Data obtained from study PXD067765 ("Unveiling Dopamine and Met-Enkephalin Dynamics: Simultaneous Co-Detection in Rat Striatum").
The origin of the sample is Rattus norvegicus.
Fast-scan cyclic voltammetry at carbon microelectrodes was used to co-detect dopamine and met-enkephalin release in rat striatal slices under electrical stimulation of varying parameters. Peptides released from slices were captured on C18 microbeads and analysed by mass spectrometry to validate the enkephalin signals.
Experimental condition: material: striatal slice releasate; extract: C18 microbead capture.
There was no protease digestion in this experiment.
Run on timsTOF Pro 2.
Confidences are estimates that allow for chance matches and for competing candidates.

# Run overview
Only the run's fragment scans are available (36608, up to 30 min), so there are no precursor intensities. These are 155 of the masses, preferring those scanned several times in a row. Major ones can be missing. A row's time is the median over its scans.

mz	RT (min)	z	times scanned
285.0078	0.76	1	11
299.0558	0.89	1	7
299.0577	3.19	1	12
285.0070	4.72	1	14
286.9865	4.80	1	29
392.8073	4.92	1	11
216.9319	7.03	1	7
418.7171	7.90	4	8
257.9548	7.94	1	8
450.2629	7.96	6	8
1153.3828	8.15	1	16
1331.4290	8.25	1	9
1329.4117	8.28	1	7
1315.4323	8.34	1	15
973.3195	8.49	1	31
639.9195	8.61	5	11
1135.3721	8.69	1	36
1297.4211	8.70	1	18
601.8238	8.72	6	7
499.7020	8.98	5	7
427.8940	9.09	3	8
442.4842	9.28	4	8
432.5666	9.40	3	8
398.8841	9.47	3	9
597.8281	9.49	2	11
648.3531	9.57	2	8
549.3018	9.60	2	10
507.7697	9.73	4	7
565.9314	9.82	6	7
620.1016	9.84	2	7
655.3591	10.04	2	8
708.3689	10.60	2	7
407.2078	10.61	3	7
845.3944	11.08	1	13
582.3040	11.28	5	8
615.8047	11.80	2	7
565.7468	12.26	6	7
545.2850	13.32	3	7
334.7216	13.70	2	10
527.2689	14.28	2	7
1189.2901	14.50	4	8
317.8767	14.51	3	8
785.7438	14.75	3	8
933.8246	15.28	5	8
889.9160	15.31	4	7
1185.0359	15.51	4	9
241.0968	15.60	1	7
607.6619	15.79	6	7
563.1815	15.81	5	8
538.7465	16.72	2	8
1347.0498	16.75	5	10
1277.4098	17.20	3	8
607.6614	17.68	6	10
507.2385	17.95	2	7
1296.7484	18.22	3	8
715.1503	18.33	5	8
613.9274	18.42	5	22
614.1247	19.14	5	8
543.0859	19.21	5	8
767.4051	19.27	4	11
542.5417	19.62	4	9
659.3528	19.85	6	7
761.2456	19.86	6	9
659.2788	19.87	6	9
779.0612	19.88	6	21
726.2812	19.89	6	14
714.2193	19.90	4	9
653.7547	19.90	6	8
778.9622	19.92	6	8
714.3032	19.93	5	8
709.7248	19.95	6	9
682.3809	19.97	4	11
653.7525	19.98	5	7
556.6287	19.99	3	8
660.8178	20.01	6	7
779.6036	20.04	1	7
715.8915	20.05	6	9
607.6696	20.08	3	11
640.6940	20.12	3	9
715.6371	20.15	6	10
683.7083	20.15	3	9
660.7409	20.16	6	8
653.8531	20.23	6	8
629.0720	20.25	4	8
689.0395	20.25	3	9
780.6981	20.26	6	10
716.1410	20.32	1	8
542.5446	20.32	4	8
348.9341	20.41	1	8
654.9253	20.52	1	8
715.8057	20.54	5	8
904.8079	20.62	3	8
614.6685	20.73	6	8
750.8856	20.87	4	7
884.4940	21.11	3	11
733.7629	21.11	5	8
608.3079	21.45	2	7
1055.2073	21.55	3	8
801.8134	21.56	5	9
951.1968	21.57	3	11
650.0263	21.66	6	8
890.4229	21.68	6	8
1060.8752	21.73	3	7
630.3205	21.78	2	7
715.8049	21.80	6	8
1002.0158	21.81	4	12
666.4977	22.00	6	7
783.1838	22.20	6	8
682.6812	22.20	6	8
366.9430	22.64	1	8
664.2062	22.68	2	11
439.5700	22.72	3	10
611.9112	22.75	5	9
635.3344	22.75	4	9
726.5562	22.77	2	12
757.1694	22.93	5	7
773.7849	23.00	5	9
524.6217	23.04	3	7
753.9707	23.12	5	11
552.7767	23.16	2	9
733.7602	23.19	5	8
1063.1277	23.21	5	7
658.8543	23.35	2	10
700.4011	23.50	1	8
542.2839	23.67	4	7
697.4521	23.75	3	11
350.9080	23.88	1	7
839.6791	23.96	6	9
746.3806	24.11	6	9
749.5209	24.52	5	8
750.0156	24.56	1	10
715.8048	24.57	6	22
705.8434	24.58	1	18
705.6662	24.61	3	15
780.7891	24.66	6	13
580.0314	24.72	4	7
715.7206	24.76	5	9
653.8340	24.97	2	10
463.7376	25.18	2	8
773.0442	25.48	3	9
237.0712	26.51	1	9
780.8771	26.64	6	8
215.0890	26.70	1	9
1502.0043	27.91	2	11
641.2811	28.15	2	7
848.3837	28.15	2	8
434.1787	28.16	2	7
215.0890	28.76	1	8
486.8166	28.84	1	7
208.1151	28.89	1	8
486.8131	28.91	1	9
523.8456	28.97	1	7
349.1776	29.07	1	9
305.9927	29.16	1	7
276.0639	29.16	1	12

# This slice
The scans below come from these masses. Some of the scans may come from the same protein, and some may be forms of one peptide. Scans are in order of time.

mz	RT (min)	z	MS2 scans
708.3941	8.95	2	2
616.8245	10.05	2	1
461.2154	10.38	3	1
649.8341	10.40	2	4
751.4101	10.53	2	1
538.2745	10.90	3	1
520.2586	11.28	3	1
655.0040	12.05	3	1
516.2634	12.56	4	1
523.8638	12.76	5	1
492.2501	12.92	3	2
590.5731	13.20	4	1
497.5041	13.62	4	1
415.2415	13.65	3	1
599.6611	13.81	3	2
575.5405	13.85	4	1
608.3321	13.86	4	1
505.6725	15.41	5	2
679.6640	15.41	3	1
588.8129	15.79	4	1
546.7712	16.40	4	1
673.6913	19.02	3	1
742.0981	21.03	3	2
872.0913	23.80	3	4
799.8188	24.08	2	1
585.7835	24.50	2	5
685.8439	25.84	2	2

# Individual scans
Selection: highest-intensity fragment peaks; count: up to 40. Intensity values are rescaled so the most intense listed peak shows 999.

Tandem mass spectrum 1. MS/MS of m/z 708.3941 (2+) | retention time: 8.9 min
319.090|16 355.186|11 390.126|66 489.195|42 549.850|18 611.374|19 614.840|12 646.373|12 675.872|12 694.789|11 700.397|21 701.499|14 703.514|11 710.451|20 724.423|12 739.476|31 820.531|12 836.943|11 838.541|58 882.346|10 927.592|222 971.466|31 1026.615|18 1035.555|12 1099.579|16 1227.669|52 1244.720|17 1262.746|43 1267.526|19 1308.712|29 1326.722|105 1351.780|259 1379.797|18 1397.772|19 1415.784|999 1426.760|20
Suggested sequence: [+42.0106]-M[+15.9949]EAVPEKKKKVA (0.99)
Fragment ions: prec (1415.784), y8 (927.592), b11 (1326.722), b3 (390.126), b10 (1227.669), b11-CH4SO (1262.746), b4 (489.195), b8 (971.466), internal PEKKKK (739.476), b11-H2O (1308.712), internal PEKKK (611.374), b2 (319.090), b9 (1099.579), y6 (701.499)

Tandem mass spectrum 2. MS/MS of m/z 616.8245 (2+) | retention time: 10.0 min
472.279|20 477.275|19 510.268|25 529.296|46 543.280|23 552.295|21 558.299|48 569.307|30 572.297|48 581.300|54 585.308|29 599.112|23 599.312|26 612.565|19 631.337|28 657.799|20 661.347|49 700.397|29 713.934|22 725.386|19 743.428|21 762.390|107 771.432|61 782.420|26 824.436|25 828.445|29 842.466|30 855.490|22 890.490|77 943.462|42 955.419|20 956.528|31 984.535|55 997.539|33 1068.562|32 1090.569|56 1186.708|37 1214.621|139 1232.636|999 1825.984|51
Suggested sequence: AAAEKTKQGVTE (0.99)
Fragment ions: prec (1232.636), y7 (762.390), y8 (890.490), y10 (1090.569), b10 (984.535), y11++ (581.300), y6 (661.347), b6 (572.297), b11-NH3 (1068.562), a10 (956.528), b7 (700.397), b8 (828.445), y9++ (510.268), b11++ (543.280)

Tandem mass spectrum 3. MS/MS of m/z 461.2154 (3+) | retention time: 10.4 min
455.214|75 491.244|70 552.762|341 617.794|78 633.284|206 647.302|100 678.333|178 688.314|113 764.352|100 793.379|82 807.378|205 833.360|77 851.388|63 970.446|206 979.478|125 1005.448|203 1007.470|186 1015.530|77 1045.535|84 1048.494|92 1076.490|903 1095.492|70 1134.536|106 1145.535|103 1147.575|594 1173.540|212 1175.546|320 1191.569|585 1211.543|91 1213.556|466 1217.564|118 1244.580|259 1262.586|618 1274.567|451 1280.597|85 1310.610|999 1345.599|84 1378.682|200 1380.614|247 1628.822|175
Suggested sequence: APDKYESREVST (0.90)
Fragment ions: y11 (1310.610), b9 (1076.490), b11 (1262.586), a10 (1147.575), y10 (1213.556), b10 (1175.546), b11-H2O (1244.580), y8 (970.446), internal PDKYE (633.284), y7 (807.378), y6 (678.333), y11-NH3++ (647.302), a9 (1048.494), prec-H2O+++ (455.214)

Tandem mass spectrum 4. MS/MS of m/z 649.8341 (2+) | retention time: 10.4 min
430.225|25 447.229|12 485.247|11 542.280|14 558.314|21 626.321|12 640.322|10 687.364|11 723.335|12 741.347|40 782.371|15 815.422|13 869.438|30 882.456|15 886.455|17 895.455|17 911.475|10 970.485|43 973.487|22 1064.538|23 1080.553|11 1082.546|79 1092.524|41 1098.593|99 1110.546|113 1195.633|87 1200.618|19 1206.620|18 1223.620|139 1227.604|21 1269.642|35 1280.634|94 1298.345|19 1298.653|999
Suggested sequence: AEKTKEQASHLG (0.99)
Fragment ions: prec (1298.653), b11 (1223.620), b10 (1110.546), y10 (1098.593), a11 (1195.633), a10 (1082.546), y9 (970.485), b10-H2O (1092.524), y7 (741.347), y8 (869.438), b4 (430.225), b9 (973.487), b5 (558.314), b8 (886.455), b7 (815.422), y7-H2O (723.335), b6 (687.364)

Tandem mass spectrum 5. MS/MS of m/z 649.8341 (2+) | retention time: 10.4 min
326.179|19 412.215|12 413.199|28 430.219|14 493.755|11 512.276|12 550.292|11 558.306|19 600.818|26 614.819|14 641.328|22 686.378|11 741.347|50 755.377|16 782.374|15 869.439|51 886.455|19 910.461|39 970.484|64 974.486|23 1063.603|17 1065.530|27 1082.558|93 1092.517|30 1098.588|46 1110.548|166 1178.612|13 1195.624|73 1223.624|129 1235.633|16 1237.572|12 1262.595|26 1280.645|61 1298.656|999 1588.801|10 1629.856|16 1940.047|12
The same precursor as scan 4 and at about the same time. Shared peaks include scan 4's b4, b8, b10, b11, y7, y8, y9 and y10.
Suggested sequence: AEKTKEQASHLG (0.99)
Fragment ions: prec (1298.656), b10 (1110.548), b11 (1223.624), a10 (1082.558), a11 (1195.624), y9 (970.484), y8 (869.439), y7 (741.347), y10 (1098.588), b10-H2O (1092.517), prec-NH3++ (641.328), y3 (326.179), b8 (886.455), b4 (430.219), b4-H2O (412.215)

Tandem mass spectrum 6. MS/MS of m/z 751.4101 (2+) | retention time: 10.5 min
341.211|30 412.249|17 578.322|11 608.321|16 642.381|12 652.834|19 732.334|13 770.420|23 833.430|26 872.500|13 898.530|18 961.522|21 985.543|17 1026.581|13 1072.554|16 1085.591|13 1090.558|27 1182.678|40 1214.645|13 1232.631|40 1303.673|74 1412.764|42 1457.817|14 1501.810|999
Suggested sequence: VVAAAEKTKQGVTEA (0.99)
Fragment ions: prec (1501.810), y13 (1303.673), b14 (1412.764), b12 (1182.678), y12 (1232.631), b4 (341.211), y10 (1090.558), y8 (833.430), b8 (770.420), y9 (961.522), b9 (898.530), b5 (412.249), y12-NH3++ (608.321), y10-H2O (1072.554), y12-H2O (1214.645), b10 (1026.581), b13++ (642.381)

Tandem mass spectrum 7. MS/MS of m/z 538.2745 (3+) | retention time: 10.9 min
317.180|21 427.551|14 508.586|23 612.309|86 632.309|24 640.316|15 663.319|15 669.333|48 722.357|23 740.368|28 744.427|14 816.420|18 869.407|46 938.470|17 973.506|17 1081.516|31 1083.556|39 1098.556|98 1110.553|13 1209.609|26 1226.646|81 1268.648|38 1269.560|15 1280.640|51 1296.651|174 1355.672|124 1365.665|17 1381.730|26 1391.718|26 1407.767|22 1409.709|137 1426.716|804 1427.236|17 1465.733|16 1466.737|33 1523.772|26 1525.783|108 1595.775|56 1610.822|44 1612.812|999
Suggested sequence: SVAEKTKEQASHLGGA (0.99)
Fragment ions: prec (1612.812), y14 (1426.716), b12 (1296.651), b13 (1409.709), y13 (1355.672), y15 (1525.783), y11 (1098.556), y7 (612.309), y12 (1226.646), y13-H2O++ (669.333), y9 (869.407), a12 (1268.648), b14 (1466.737), y11-NH3 (1081.516), y8 (740.368), a13 (1381.730), b15 (1523.772), b13-H2O (1391.718), y12-NH3 (1209.609), y8-H2O (722.357), y4 (317.180), b12-NH3++ (640.316), b7 (744.427)

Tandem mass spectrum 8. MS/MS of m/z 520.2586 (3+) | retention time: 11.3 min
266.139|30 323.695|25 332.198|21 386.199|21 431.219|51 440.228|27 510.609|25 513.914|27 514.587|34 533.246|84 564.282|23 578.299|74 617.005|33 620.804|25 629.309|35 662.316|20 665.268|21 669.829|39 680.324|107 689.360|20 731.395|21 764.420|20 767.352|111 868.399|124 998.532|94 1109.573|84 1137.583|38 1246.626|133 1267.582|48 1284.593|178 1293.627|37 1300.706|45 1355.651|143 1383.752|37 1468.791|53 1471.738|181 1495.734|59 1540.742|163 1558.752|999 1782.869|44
Suggested sequence: SPQHKITSFEEAKG (0.99)
Fragment ions: prec (1558.752), y13 (1471.738), b11 (1284.593), b12 (1355.651), y11 (1246.626), y8 (868.399), y7 (767.352), y6 (680.324), y5 (533.246), y10 (1109.573), b5 (578.299), b8-H2O++ (431.219), b11-NH3 (1267.582), b12-NH3++ (669.829), b10-H2O (1137.583), prec-NH3+++ (514.587), b8++ (440.228), y4-H2O (386.199), y6-H2O (662.316)

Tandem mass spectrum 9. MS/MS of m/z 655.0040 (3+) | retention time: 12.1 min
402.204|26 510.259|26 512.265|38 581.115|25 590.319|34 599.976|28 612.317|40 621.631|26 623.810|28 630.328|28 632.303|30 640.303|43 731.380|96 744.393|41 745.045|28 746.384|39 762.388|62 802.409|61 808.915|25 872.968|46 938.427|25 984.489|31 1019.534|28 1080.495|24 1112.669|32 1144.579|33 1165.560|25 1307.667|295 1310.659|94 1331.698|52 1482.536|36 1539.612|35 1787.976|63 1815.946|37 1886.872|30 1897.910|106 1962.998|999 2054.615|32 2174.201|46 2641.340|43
Suggested sequence: M[+15.9949]AKEGVVAAAEKTKQGVTE (0.99)
Fragment ions: prec (1962.998), b7 (731.380), y7 (762.388), b8 (802.409), y13 (1331.698), y17++ (872.968), y15++ (744.393), b18 (1815.946), y11-NH3 (1144.579), b6 (632.303), y9 (1019.534), y9++ (510.259), y16++ (808.915)

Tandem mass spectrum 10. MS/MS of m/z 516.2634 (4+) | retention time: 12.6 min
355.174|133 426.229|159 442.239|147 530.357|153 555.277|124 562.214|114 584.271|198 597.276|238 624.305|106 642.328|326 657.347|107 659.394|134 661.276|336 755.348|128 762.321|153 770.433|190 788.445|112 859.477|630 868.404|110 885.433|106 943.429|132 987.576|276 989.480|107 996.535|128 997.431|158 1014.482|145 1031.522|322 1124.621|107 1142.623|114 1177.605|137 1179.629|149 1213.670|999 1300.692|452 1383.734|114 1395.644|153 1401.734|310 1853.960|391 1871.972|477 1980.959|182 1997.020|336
Suggested sequence: [+42.0106]-M[+15.9949]EDKVTSPEKAEEAKLKA (0.99)
Fragment ions: y11 (1213.670), y8 (859.477), y12 (1300.692), b5 (661.276), y12-NH3++ (642.328), y13 (1401.734), y9 (987.576), b5-CH4SO (597.276), y7-H2O (770.433), internal PEKA (426.229), b6 (762.321), y5 (530.357), y6 (659.394), internal PEKAE (555.277), b4 (562.214), y13-H2O (1383.734), y7 (788.445)

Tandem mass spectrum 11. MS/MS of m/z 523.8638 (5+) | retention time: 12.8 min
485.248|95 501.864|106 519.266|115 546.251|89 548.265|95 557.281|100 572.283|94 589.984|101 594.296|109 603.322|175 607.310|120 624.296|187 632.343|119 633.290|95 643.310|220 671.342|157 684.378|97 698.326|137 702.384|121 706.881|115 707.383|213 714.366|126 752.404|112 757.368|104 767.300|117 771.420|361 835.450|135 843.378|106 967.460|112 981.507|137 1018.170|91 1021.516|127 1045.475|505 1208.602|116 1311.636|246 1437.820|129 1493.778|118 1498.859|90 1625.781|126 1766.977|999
Suggested sequence: [+42.0106]-M[+15.9949]EDKVTSPEKAEEAKLKARYPH (0.90)
Fragment ions: y15 (1766.977), y6 (771.420), y5 (643.310), y11++ (671.342), b6-CH4SO (698.326), y14++ (835.450), y12++ (706.881), y14+++ (557.281), y4 (572.283)

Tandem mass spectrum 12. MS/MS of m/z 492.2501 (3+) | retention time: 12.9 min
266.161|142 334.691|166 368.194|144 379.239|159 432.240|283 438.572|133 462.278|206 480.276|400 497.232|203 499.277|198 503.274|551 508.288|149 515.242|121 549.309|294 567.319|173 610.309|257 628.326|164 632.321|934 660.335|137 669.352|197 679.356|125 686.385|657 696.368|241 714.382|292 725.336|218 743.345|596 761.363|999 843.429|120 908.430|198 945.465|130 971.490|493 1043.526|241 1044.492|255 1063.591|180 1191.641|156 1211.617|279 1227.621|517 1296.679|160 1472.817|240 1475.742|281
Suggested sequence: HKITSFEEAKGLD (0.99)
Fragment ions: y7 (761.363), y6 (632.321), a6 (686.385), y7-H2O (743.345), y5 (503.274), b4 (480.276), b5-H2O (549.309), b6 (714.382), y4 (432.240), b11-NH3 (1211.617), b6-H2O (696.368), b9 (1043.526), b4-H2O (462.278), y8 (908.430), y12++ (669.352), b5 (567.319), b3 (379.239), b2 (266.161), y12-H2O++ (660.335), b7 (843.429)

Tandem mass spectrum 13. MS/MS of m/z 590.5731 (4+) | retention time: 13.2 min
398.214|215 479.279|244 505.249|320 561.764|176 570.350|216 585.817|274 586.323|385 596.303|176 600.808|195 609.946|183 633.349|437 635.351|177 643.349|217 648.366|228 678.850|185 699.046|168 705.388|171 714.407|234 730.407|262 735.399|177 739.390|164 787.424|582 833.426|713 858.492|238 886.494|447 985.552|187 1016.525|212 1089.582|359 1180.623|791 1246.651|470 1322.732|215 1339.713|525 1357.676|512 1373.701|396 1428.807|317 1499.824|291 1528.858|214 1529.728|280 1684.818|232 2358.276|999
Suggested sequence: VGSKTKEGVVQGVASVAEKTKEQ (0.99)
Fragment ions: y7 (833.426), b8 (787.424), y13-NH3 (1357.676), y12 (1246.651), b9 (886.494), y5 (633.349), prec-NH3++++ (586.323), y4 (505.249), b12++ (585.817), b7 (730.407), a9 (858.492), b15++ (714.407), b14-H2O (1322.732), b10 (985.552), y13-H2O++ (678.850), b13++ (635.351), b15-H2O++ (705.388)

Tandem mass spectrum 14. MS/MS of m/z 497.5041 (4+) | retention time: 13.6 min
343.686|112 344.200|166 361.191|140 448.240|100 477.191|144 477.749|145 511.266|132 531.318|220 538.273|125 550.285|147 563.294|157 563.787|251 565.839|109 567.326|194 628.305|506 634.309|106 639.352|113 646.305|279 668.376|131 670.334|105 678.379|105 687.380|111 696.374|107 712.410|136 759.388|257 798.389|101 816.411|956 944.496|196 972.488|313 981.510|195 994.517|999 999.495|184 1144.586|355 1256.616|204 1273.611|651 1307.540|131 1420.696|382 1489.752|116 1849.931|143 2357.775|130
Compared with scan 12, the neutral mass is about 512.26 Da heavier. Shared peaks include that scan's b5. Shifted by that mass: scan 12's y4 to 944.496 (y8 here), y6 to 1144.586 (y10 here), y7 to 1273.611 (y11 here), y8 to 1420.696 (y12 here).
Suggested sequence: HKITSFEEAKGLDRINE (0.99)
Fragment ions: y7 (816.411), y11 (1273.611), y5-H2O (628.305), y12 (1420.696), y10 (1144.586), b8 (972.488), y5 (646.305), y6 (759.388), y10-H2O++ (563.787), y11-NH3 (1256.616), y8 (944.496), b5 (567.326), b5-NH3 (550.285), b8-H2O++ (477.749), internal FEEA (477.191), y16 (1849.931), b14+++ (538.273), y13-H2O (1489.752), b6-H2O (696.374), y7-H2O (798.389)

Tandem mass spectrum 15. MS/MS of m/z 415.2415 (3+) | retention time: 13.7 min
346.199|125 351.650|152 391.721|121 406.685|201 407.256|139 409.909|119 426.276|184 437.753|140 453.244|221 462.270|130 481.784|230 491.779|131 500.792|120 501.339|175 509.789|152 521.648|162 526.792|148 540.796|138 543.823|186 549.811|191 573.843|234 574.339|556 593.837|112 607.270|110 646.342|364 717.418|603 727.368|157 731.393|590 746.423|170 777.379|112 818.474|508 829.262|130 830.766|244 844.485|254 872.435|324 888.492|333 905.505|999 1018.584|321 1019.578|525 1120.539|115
Suggested sequence: PKLSTTDRVVK (0.90)
Fragment ions: y8 (905.505), y6 (717.418), y7 (818.474), y8-NH3 (888.492), y9 (1018.584), y10++ (573.843), y8++ (453.244), b4 (426.276), y4 (501.339), y9++ (509.789), b10-NH3++ (540.796), y9-H2O++ (500.792)

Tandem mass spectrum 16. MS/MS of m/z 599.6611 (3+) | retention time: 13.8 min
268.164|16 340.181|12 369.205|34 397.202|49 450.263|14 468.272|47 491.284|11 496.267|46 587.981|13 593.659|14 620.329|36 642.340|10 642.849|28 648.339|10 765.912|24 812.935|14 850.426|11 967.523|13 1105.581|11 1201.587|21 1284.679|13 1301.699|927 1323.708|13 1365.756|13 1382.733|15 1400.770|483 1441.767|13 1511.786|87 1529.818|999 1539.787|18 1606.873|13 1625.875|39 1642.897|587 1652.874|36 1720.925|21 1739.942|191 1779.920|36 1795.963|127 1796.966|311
Suggested sequence: GPIEVPVVRTEERKTS (0.99)
Fragment ions: y13 (1529.818), y11 (1301.699), y14 (1642.897), y12 (1400.770), prec (1796.966), y15 (1739.942), y13-H2O (1511.786), b4 (397.202), a5 (468.272), b5 (496.267), y14-NH3 (1625.875), y5 (620.329), a4 (369.205), y11-NH3++ (642.849), b3 (268.164), y12-H2O (1382.733), y14-H2O++ (812.935), prec-H2O+++ (593.659), y11-NH3 (1284.679), internal PIE (340.181), y7 (850.426), y9 (1105.581), y4 (491.284), y11-H2O++ (642.340)

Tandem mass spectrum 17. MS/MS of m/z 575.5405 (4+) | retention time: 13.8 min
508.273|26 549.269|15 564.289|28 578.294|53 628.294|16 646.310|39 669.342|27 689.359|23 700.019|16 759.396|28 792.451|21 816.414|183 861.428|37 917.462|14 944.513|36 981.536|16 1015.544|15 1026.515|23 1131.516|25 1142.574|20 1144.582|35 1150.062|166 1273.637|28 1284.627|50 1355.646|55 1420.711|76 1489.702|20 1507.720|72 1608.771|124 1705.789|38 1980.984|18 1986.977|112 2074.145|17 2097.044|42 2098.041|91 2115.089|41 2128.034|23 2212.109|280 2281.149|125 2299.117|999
Against scan 14, the neutral mass is about 312.15 Da heavier. The peaks in common include that scan's y5, y6, y7, y8, y10, y11 and y12. Shifted by that mass: that scan's b8 to 1284.627 (b11 here).
Suggested sequence: SPQHKITSFEEAKGLDRINE (0.99)
Fragment ions: prec (2299.117), y19 (2212.109), y7 (816.414), prec++ (1150.062), y14 (1608.771), y17 (1986.977), y18-NH3 (2098.041), y12 (1420.711), y13 (1507.720), b12 (1355.646), b5 (578.294), b11 (1284.627), y18-H2O (2097.044), y18 (2115.089), y5 (646.310), y15++ (861.428), y8 (944.513), y10 (1144.582), y11 (1273.637), y6 (759.396), y10-NH3++ (564.289), b12-H2O++ (669.342), y9++ (508.273), b9 (1026.515), b7 (792.451), y13-H2O (1489.702), y5-H2O (628.294), y9 (1015.544)

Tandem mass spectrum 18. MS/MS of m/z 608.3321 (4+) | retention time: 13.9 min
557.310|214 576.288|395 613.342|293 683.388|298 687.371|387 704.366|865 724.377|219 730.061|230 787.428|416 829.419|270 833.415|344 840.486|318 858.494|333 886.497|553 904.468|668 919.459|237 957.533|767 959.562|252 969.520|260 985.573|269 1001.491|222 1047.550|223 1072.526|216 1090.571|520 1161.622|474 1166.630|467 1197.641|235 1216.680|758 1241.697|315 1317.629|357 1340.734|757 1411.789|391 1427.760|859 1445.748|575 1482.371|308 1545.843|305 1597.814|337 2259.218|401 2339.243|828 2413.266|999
Against scan 13, this peptide measures about 71.04 Da heavier. Shared peaks include scan 13's b8, b9 and b10. Shifted by that mass: that scan's y4 to 576.288 (y5 here), y7 to 904.468 (y8 here).
Suggested sequence: VGSKTKEGVVQGVASVAEKTKEQA (0.90)
Fragment ions: y6 (704.366), b15 (1427.760), b14 (1340.734), y8 (904.468), y14 (1445.748), b9 (886.497), y10 (1090.571), y11 (1161.622), b8 (787.428), y5 (576.288), y6-NH3 (687.371), y7 (833.415), a9 (858.494), b10 (985.573), b20-H2O++ (969.520), y10-H2O (1072.526), b11++ (557.310)

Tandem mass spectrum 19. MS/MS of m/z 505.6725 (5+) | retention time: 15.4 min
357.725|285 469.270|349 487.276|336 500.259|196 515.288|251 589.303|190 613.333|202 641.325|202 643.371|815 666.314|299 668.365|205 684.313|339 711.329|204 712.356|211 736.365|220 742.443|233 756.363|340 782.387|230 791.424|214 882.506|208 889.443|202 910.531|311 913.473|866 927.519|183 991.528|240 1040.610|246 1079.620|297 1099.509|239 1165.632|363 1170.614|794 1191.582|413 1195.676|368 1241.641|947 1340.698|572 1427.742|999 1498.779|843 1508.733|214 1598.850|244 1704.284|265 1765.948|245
Suggested sequence: KTKEGVVQGVASVAEKTKEQASHL (0.90)
Fragment ions: y13 (1427.742), y11 (1241.641), y8 (913.473), y14 (1498.779), b6 (643.371), y10 (1170.614), y12 (1340.698), b4-H2O (469.270), y6 (684.313), b4 (487.276), y6-H2O (666.314), b11-H2O (1079.620), b7 (742.443), y14+++ (500.259), b9 (927.519)

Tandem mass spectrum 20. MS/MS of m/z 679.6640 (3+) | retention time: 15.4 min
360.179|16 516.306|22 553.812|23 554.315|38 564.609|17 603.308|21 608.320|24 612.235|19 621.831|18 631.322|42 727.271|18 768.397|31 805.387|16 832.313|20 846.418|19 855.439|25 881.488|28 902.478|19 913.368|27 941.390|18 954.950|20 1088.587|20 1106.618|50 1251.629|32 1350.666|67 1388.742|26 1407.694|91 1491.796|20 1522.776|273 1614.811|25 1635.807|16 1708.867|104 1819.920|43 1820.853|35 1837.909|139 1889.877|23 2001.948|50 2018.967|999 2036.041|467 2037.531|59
Suggested sequence: QAEWDDSVPKLHDQLAGK (0.99)
Fragment ions: y14 (1522.776), y16 (1837.909), y15 (1708.867), y13 (1407.694), y10 (1106.618), y16-H2O (1819.920), y6 (631.322), y16-NH3 (1820.853), b11-H2O (1251.629), y7 (768.397), y8 (881.488), b8-H2O (913.368), y10++ (553.812), y5 (516.306), y17++ (954.950), b7 (832.313), y10-H2O (1088.587), b5-H2O (612.235), y15-NH3++ (846.418), b6-H2O (727.271)

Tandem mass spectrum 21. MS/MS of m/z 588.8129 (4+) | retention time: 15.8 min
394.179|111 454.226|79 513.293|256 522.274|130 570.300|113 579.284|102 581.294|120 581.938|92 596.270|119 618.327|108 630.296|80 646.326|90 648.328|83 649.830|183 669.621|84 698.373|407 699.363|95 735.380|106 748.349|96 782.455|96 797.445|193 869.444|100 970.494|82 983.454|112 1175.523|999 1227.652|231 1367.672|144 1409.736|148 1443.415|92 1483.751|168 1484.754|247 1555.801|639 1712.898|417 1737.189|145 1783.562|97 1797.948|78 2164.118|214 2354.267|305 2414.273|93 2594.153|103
Relative to scan 4, the neutral mass is about 1053.57 Da heavier. Recurring here: that scan's y8 and y9. Shifted by that mass: that scan's b10 to 2164.118 (b21 here).
Suggested sequence: KEGVVQGVASVAEKTKEQASHLG (0.90)
Fragment ions: y15 (1555.801), b7 (698.373), b5 (513.293), y14 (1484.754), y11 (1227.652), b21 (2164.118), b8 (797.445), y12++ (649.830), y8 (869.444), y13++ (699.363), y9 (970.494)

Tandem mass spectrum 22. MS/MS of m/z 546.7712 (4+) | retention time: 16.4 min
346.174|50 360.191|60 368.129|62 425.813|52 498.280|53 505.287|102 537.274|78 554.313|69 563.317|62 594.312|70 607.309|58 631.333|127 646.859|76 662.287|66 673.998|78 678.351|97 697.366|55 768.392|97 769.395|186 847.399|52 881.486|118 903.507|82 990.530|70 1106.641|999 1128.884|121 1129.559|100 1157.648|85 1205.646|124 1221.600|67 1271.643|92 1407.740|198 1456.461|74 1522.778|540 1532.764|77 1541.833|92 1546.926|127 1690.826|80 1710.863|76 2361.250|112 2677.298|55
Compared with scan 20, the neutral mass is about 147.09 Da heavier. Shared peaks include scan 20's y6, y7, y8, y10 and y14.
Suggested sequence: FQAEWDDSVPKLHDQLAGK (0.90)
Fragment ions: y10 (1106.641), y14 (1522.778), y13 (1407.740), y6 (631.333), y8 (881.486), y9++ (505.287), y7 (768.392), y15-H2O (1690.826), y12++ (646.859), b5 (662.287)

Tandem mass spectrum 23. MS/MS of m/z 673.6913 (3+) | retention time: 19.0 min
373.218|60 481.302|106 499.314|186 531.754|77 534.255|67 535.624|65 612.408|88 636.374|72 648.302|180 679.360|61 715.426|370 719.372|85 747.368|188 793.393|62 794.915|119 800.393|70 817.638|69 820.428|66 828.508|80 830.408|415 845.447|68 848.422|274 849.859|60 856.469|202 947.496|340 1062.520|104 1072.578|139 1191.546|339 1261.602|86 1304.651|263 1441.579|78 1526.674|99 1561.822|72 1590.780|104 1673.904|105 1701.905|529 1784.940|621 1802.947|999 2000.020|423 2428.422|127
Suggested sequence: RVDYGGVTVDELGKVLTPT (0.99)
Fragment ions: b17 (1802.947), b17-H2O (1784.940), b16 (1701.905), b8-H2O (830.408), y7 (715.426), b9 (947.496), b11 (1191.546), b8 (848.422), b12 (1304.651), b7 (747.368), b6 (648.302), y10 (1072.578), b15++ (794.915), a16 (1673.904), b10 (1062.520), a7 (719.372), y8 (828.508), b10++ (531.754), b4 (534.255), a8 (820.428)

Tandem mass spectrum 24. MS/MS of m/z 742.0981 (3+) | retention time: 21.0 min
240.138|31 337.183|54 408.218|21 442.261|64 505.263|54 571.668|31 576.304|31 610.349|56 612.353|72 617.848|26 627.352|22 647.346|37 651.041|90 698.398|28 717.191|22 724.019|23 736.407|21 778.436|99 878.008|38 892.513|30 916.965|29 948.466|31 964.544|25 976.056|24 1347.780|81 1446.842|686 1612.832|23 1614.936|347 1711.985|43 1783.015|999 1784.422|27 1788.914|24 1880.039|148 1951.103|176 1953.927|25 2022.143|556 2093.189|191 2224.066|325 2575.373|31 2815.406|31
Suggested sequence: RARLDPAALAAQLVPAPAPAAAL (0.99)
Fragment ions: b18 (1783.015), b14 (1446.842), b21 (2022.143), b16 (1614.936), b22 (2093.189), b20 (1951.103), y9 (778.436), b13 (1347.780), b5 (612.353), y5 (442.261), y7 (610.349), internal PAPA (337.183), b17 (1711.985), b12++ (617.848), b20++ (976.056), internal PAPAA (408.218)

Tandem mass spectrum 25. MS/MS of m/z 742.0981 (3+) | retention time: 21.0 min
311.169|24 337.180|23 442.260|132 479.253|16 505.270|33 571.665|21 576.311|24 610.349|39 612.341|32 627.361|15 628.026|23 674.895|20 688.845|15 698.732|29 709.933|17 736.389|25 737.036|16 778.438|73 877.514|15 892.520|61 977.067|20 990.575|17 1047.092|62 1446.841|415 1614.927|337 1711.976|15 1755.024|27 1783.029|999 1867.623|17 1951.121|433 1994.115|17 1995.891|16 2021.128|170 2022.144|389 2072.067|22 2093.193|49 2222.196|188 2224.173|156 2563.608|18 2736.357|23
The same precursor as scan 24 and at about the same time. Recurring here: that scan's b17, b18, b20, b21, b22, y5, y7 and y9.
Suggested sequence: RARLDPAALAAQLVPAPAPAAAL (0.90)
Fragment ions: b18 (1783.029), b20 (1951.121), b14 (1446.841), b21 (2022.144), b16 (1614.927), y5 (442.260), y9 (778.438), b22++ (1047.092), b22 (2093.193), y7 (610.349), internal PAPAPA (505.270), b5 (612.341), a18 (1755.024), internal APAA (311.169), internal PAPA (337.180), y11 (990.575), internal PAPAAA (479.253), b17 (1711.976), y10 (877.514)

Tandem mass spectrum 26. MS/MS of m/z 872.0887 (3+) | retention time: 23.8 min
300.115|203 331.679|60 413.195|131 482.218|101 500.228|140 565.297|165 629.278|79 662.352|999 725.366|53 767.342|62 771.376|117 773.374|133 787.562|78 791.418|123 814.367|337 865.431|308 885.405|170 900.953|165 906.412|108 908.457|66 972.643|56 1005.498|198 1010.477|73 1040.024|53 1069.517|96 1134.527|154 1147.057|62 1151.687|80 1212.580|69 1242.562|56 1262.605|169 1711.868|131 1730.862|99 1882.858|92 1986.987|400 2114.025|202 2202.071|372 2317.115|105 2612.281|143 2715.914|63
Suggested sequence: [+42.0106]-AADISQWAGPLSLQEVDEPPQHAL (0.99)
Fragment ions: y6 (662.352), y18 (1986.987), y20 (2202.071), b7 (814.367), y16++ (865.431), b3 (300.115), y9 (1005.498), b8 (885.405), y11 (1262.605), y17++ (900.953), y5 (565.297), y10 (1134.527), b5 (500.228), y7-H2O (773.374), y16-H2O (1711.868), b4 (413.195), y7 (791.418), y8 (906.412), b5-H2O (482.218), y6++ (331.679), y23-NH3++ (1242.562)

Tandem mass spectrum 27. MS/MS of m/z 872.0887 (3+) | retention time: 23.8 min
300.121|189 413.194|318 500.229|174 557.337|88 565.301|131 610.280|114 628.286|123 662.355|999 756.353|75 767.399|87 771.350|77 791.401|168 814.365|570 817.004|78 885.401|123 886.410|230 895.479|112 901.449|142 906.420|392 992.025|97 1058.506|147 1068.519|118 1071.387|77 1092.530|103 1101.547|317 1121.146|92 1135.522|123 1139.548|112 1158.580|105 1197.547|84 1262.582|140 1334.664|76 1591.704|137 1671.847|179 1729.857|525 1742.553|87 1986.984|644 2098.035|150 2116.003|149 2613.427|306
The same precursor as scan 26 and at about the same time. Recurring here: scan 26's b7, b8, y5, y6, y7, y8, y11 and y18.
Suggested sequence: [+42.0106]-AADISQWAGPLSLQEVDEPPQHAL (0.90)
Fragment ions: y6 (662.355), y18 (1986.984), b7 (814.365), y16 (1729.857), y8 (906.420), b4 (413.194), y20++ (1101.547), b3 (300.121), b5 (500.229), y7 (791.401), y19-NH3 (2098.035), y11 (1262.582), y5 (565.301), b8 (885.401), b6 (628.286), b11-NH3 (1135.522), b6-H2O (610.280), y20-H2O++ (1092.530), b22-H2O++ (1197.547), b13-H2O (1334.664)

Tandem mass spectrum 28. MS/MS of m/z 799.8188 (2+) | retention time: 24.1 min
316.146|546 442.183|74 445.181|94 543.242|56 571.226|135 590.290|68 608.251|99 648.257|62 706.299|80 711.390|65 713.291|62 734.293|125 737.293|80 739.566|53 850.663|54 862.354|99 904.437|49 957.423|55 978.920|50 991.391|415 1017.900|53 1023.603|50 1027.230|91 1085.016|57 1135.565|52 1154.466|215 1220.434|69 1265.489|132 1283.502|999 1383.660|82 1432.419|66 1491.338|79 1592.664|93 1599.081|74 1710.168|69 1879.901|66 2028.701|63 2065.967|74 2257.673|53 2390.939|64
Suggested sequence: SPQEEYQEYEPEA (0.99)
Fragment ions: b10 (1283.502), y3 (316.146), b8 (991.391), b9 (1154.466), b5 (571.226), b10-H2O (1265.489), b6 (734.293), b7 (862.354), y5 (608.251), y4 (445.181), a6 (706.299), y6 (737.293), b4 (442.183), a5 (543.242)

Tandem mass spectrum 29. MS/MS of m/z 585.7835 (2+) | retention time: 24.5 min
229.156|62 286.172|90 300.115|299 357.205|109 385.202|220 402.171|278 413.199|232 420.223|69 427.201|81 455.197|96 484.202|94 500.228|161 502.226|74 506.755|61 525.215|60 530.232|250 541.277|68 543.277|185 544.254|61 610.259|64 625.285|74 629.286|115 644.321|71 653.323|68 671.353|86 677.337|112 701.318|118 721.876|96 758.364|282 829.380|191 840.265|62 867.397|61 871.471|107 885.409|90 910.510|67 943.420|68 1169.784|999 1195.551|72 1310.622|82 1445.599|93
Compared with scan 26, the neutral mass is about 1443.69 Da lighter. Shared peaks include scan 26's b3, b4, b5 and b8. Moved by the same mass: scan 26's y20 to 758.364 (y7 here).
Suggested sequence: [+42.0106]-AADISQWAGPL (0.98)
Fragment ions: b3 (300.115), y7 (758.364), internal SQW (402.171), b4 (413.199), a4 (385.202), y5 (543.277), b5 (500.228), y4 (357.205), y8 (871.471), b8 (885.409), y3 (286.172), y6 (671.353), b6-H2O (610.259), y2 (229.156), b8-H2O (867.397)

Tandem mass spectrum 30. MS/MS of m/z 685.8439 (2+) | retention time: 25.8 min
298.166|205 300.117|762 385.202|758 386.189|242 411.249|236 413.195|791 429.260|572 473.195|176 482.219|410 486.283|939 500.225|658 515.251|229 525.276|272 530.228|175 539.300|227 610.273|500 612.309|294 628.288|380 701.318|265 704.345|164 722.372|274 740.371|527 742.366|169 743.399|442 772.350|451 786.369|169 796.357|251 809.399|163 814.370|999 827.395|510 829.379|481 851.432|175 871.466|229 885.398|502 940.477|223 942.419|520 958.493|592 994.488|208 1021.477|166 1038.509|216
Compared with scan 29, the neutral mass is about 200.12 Da heavier. Shared peaks include that scan's b3, b4, b5 and b8. Moved by the same mass: that scan's y3 to 486.283 (y5 here), y5 to 743.399 (y7 here), y6 to 871.466 (y8 here), y7 to 958.493 (y9 here).
Suggested sequence: [+42.0106]-AADISQWAGPLSL (0.99)
Fragment ions: b7 (814.370), y5 (486.283), b4 (413.195), b3 (300.117), a4 (385.202), b5 (500.225), y9 (958.493), y4 (429.260), b9 (942.419), b8 (885.398), b6-H2O (610.273), y7 (743.399), b5-H2O (482.219), b6 (628.288), b7-H2O (796.357), y4-H2O (411.249), y8 (871.466), internal ISQW (515.251), y6-H2O (539.300), y9-H2O (940.477), a7 (786.369), b10-H2O (1021.477)

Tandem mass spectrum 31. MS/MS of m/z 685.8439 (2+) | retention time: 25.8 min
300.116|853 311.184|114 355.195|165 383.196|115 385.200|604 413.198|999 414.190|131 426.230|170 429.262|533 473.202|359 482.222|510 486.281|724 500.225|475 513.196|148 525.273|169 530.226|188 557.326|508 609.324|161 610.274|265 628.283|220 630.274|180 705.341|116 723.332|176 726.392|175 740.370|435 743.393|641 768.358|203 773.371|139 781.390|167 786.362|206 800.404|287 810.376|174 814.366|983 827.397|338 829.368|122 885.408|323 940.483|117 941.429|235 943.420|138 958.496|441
The same precursor as scan 30 and at about the same time. Recurring here: scan 30's b5, b6, b7, b8, y4, y5, y7 and y9.
Suggested sequence: [+42.0106]-AADISQWAGPLSL (0.99)
Fragment ions: b4 (413.198), b7 (814.366), b3 (300.116), y5 (486.281), y7 (743.393), a4 (385.200), y4 (429.262), b5-H2O (482.222), y6 (557.326), b5 (500.225), y9 (958.496), internal SQWA (473.202), b8 (885.408), b6-H2O (610.274), y9-NH3 (941.429), b6 (628.283), a7 (786.362), internal GPLS (355.195), y9-H2O (940.483)

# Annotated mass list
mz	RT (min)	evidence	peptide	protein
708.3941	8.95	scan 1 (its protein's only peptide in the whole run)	[+42.0106]-M[+15.9949]EAVPEKKKKVA	Rpl7 (rests on one peptide)
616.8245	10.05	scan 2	AAAEKTKQGVTE	Sncb
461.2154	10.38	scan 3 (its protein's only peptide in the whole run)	APDKYESREVST	Rat myelin-associated glycoprotein (S-MAG) C-term (Q6LBV1) (rests on one peptide)
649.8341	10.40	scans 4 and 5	AEKTKEQASHLG	Sncb
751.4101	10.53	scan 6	VVAAAEKTKQGVTEA	Sncb
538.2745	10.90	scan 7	SVAEKTKEQASHLGGA	Sncb
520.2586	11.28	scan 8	SPQHKITSFEEAKG	Ppp3ca
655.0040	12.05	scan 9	M[+15.9949]AKEGVVAAAEKTKQGVTE	Sncb
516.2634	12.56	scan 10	[+42.0106]-M[+15.9949]EDKVTSPEKAEEAKLKA	Arpp19
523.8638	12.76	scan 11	[+42.0106]-M[+15.9949]EDKVTSPEKAEEAKLKARYPH	Arpp19
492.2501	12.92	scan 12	HKITSFEEAKGLD	Ppp3ca
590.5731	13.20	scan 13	VGSKTKEGVVQGVASVAEKTKEQ	Sncb
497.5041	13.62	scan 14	HKITSFEEAKGLDRINE	Ppp3ca
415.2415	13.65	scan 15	PKLSTTDRVVK	Ppp3ca
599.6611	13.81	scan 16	GPIEVPVVRTEERKTS	Crip2
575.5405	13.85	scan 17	SPQHKITSFEEAKGLDRINE	Ppp3ca
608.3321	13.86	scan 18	VGSKTKEGVVQGVASVAEKTKEQA	Sncb
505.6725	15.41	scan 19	KTKEGVVQGVASVAEKTKEQASHL	Sncb
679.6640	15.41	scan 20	QAEWDDSVPKLHDQLAGK	Pebp1
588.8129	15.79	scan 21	KEGVVQGVASVAEKTKEQASHLG	Sncb
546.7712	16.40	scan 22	FQAEWDDSVPKLHDQLAGK	Pebp1
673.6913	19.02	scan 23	RVDYGGVTVDELGKVLTPT	Pebp1
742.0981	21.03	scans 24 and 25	RARLDPAALAAQLVPAPAPAAAL	Pcsk1n
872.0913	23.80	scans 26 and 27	[+42.0106]-AADISQWAGPLSLQEVDEPPQHAL	Pebp1
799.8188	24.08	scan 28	SPQEEYQEYEPEA	Sncb
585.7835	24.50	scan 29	[+42.0106]-AADISQWAGPL	Pebp1
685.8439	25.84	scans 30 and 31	[+42.0106]-AADISQWAGPLSL	Pebp1

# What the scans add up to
- Scans 2, 4, 5, 6, 7, 9, 13, 18, 19, 21 and 28: 10 peptides of Beta-synuclein (Sncb, Q63754). These scans cover residues 10-29, 40-69 and 122-134 of its 137 residues.
- Scans 8, 12, 14, 15 and 17: 5 peptides of Protein phosphatase 3 catalytic subunit alpha (Ppp3ca, P63329). These scans cover residues 9-19 and 462-481 of its 521 residues.
- Scans 10 and 11: 2 peptides of cAMP-regulated phosphoprotein 19 (Arpp19, Q712U5). These scans cover residues 17-38 of its 112 residues.
- Scans 20, 22, 23, 26, 27, 29, 30 and 31: 6 peptides of Phosphatidylethanolamine-binding protein 1 (Pebp1, P31044). These scans cover residues 2-44 and 169-187 of its 187 residues.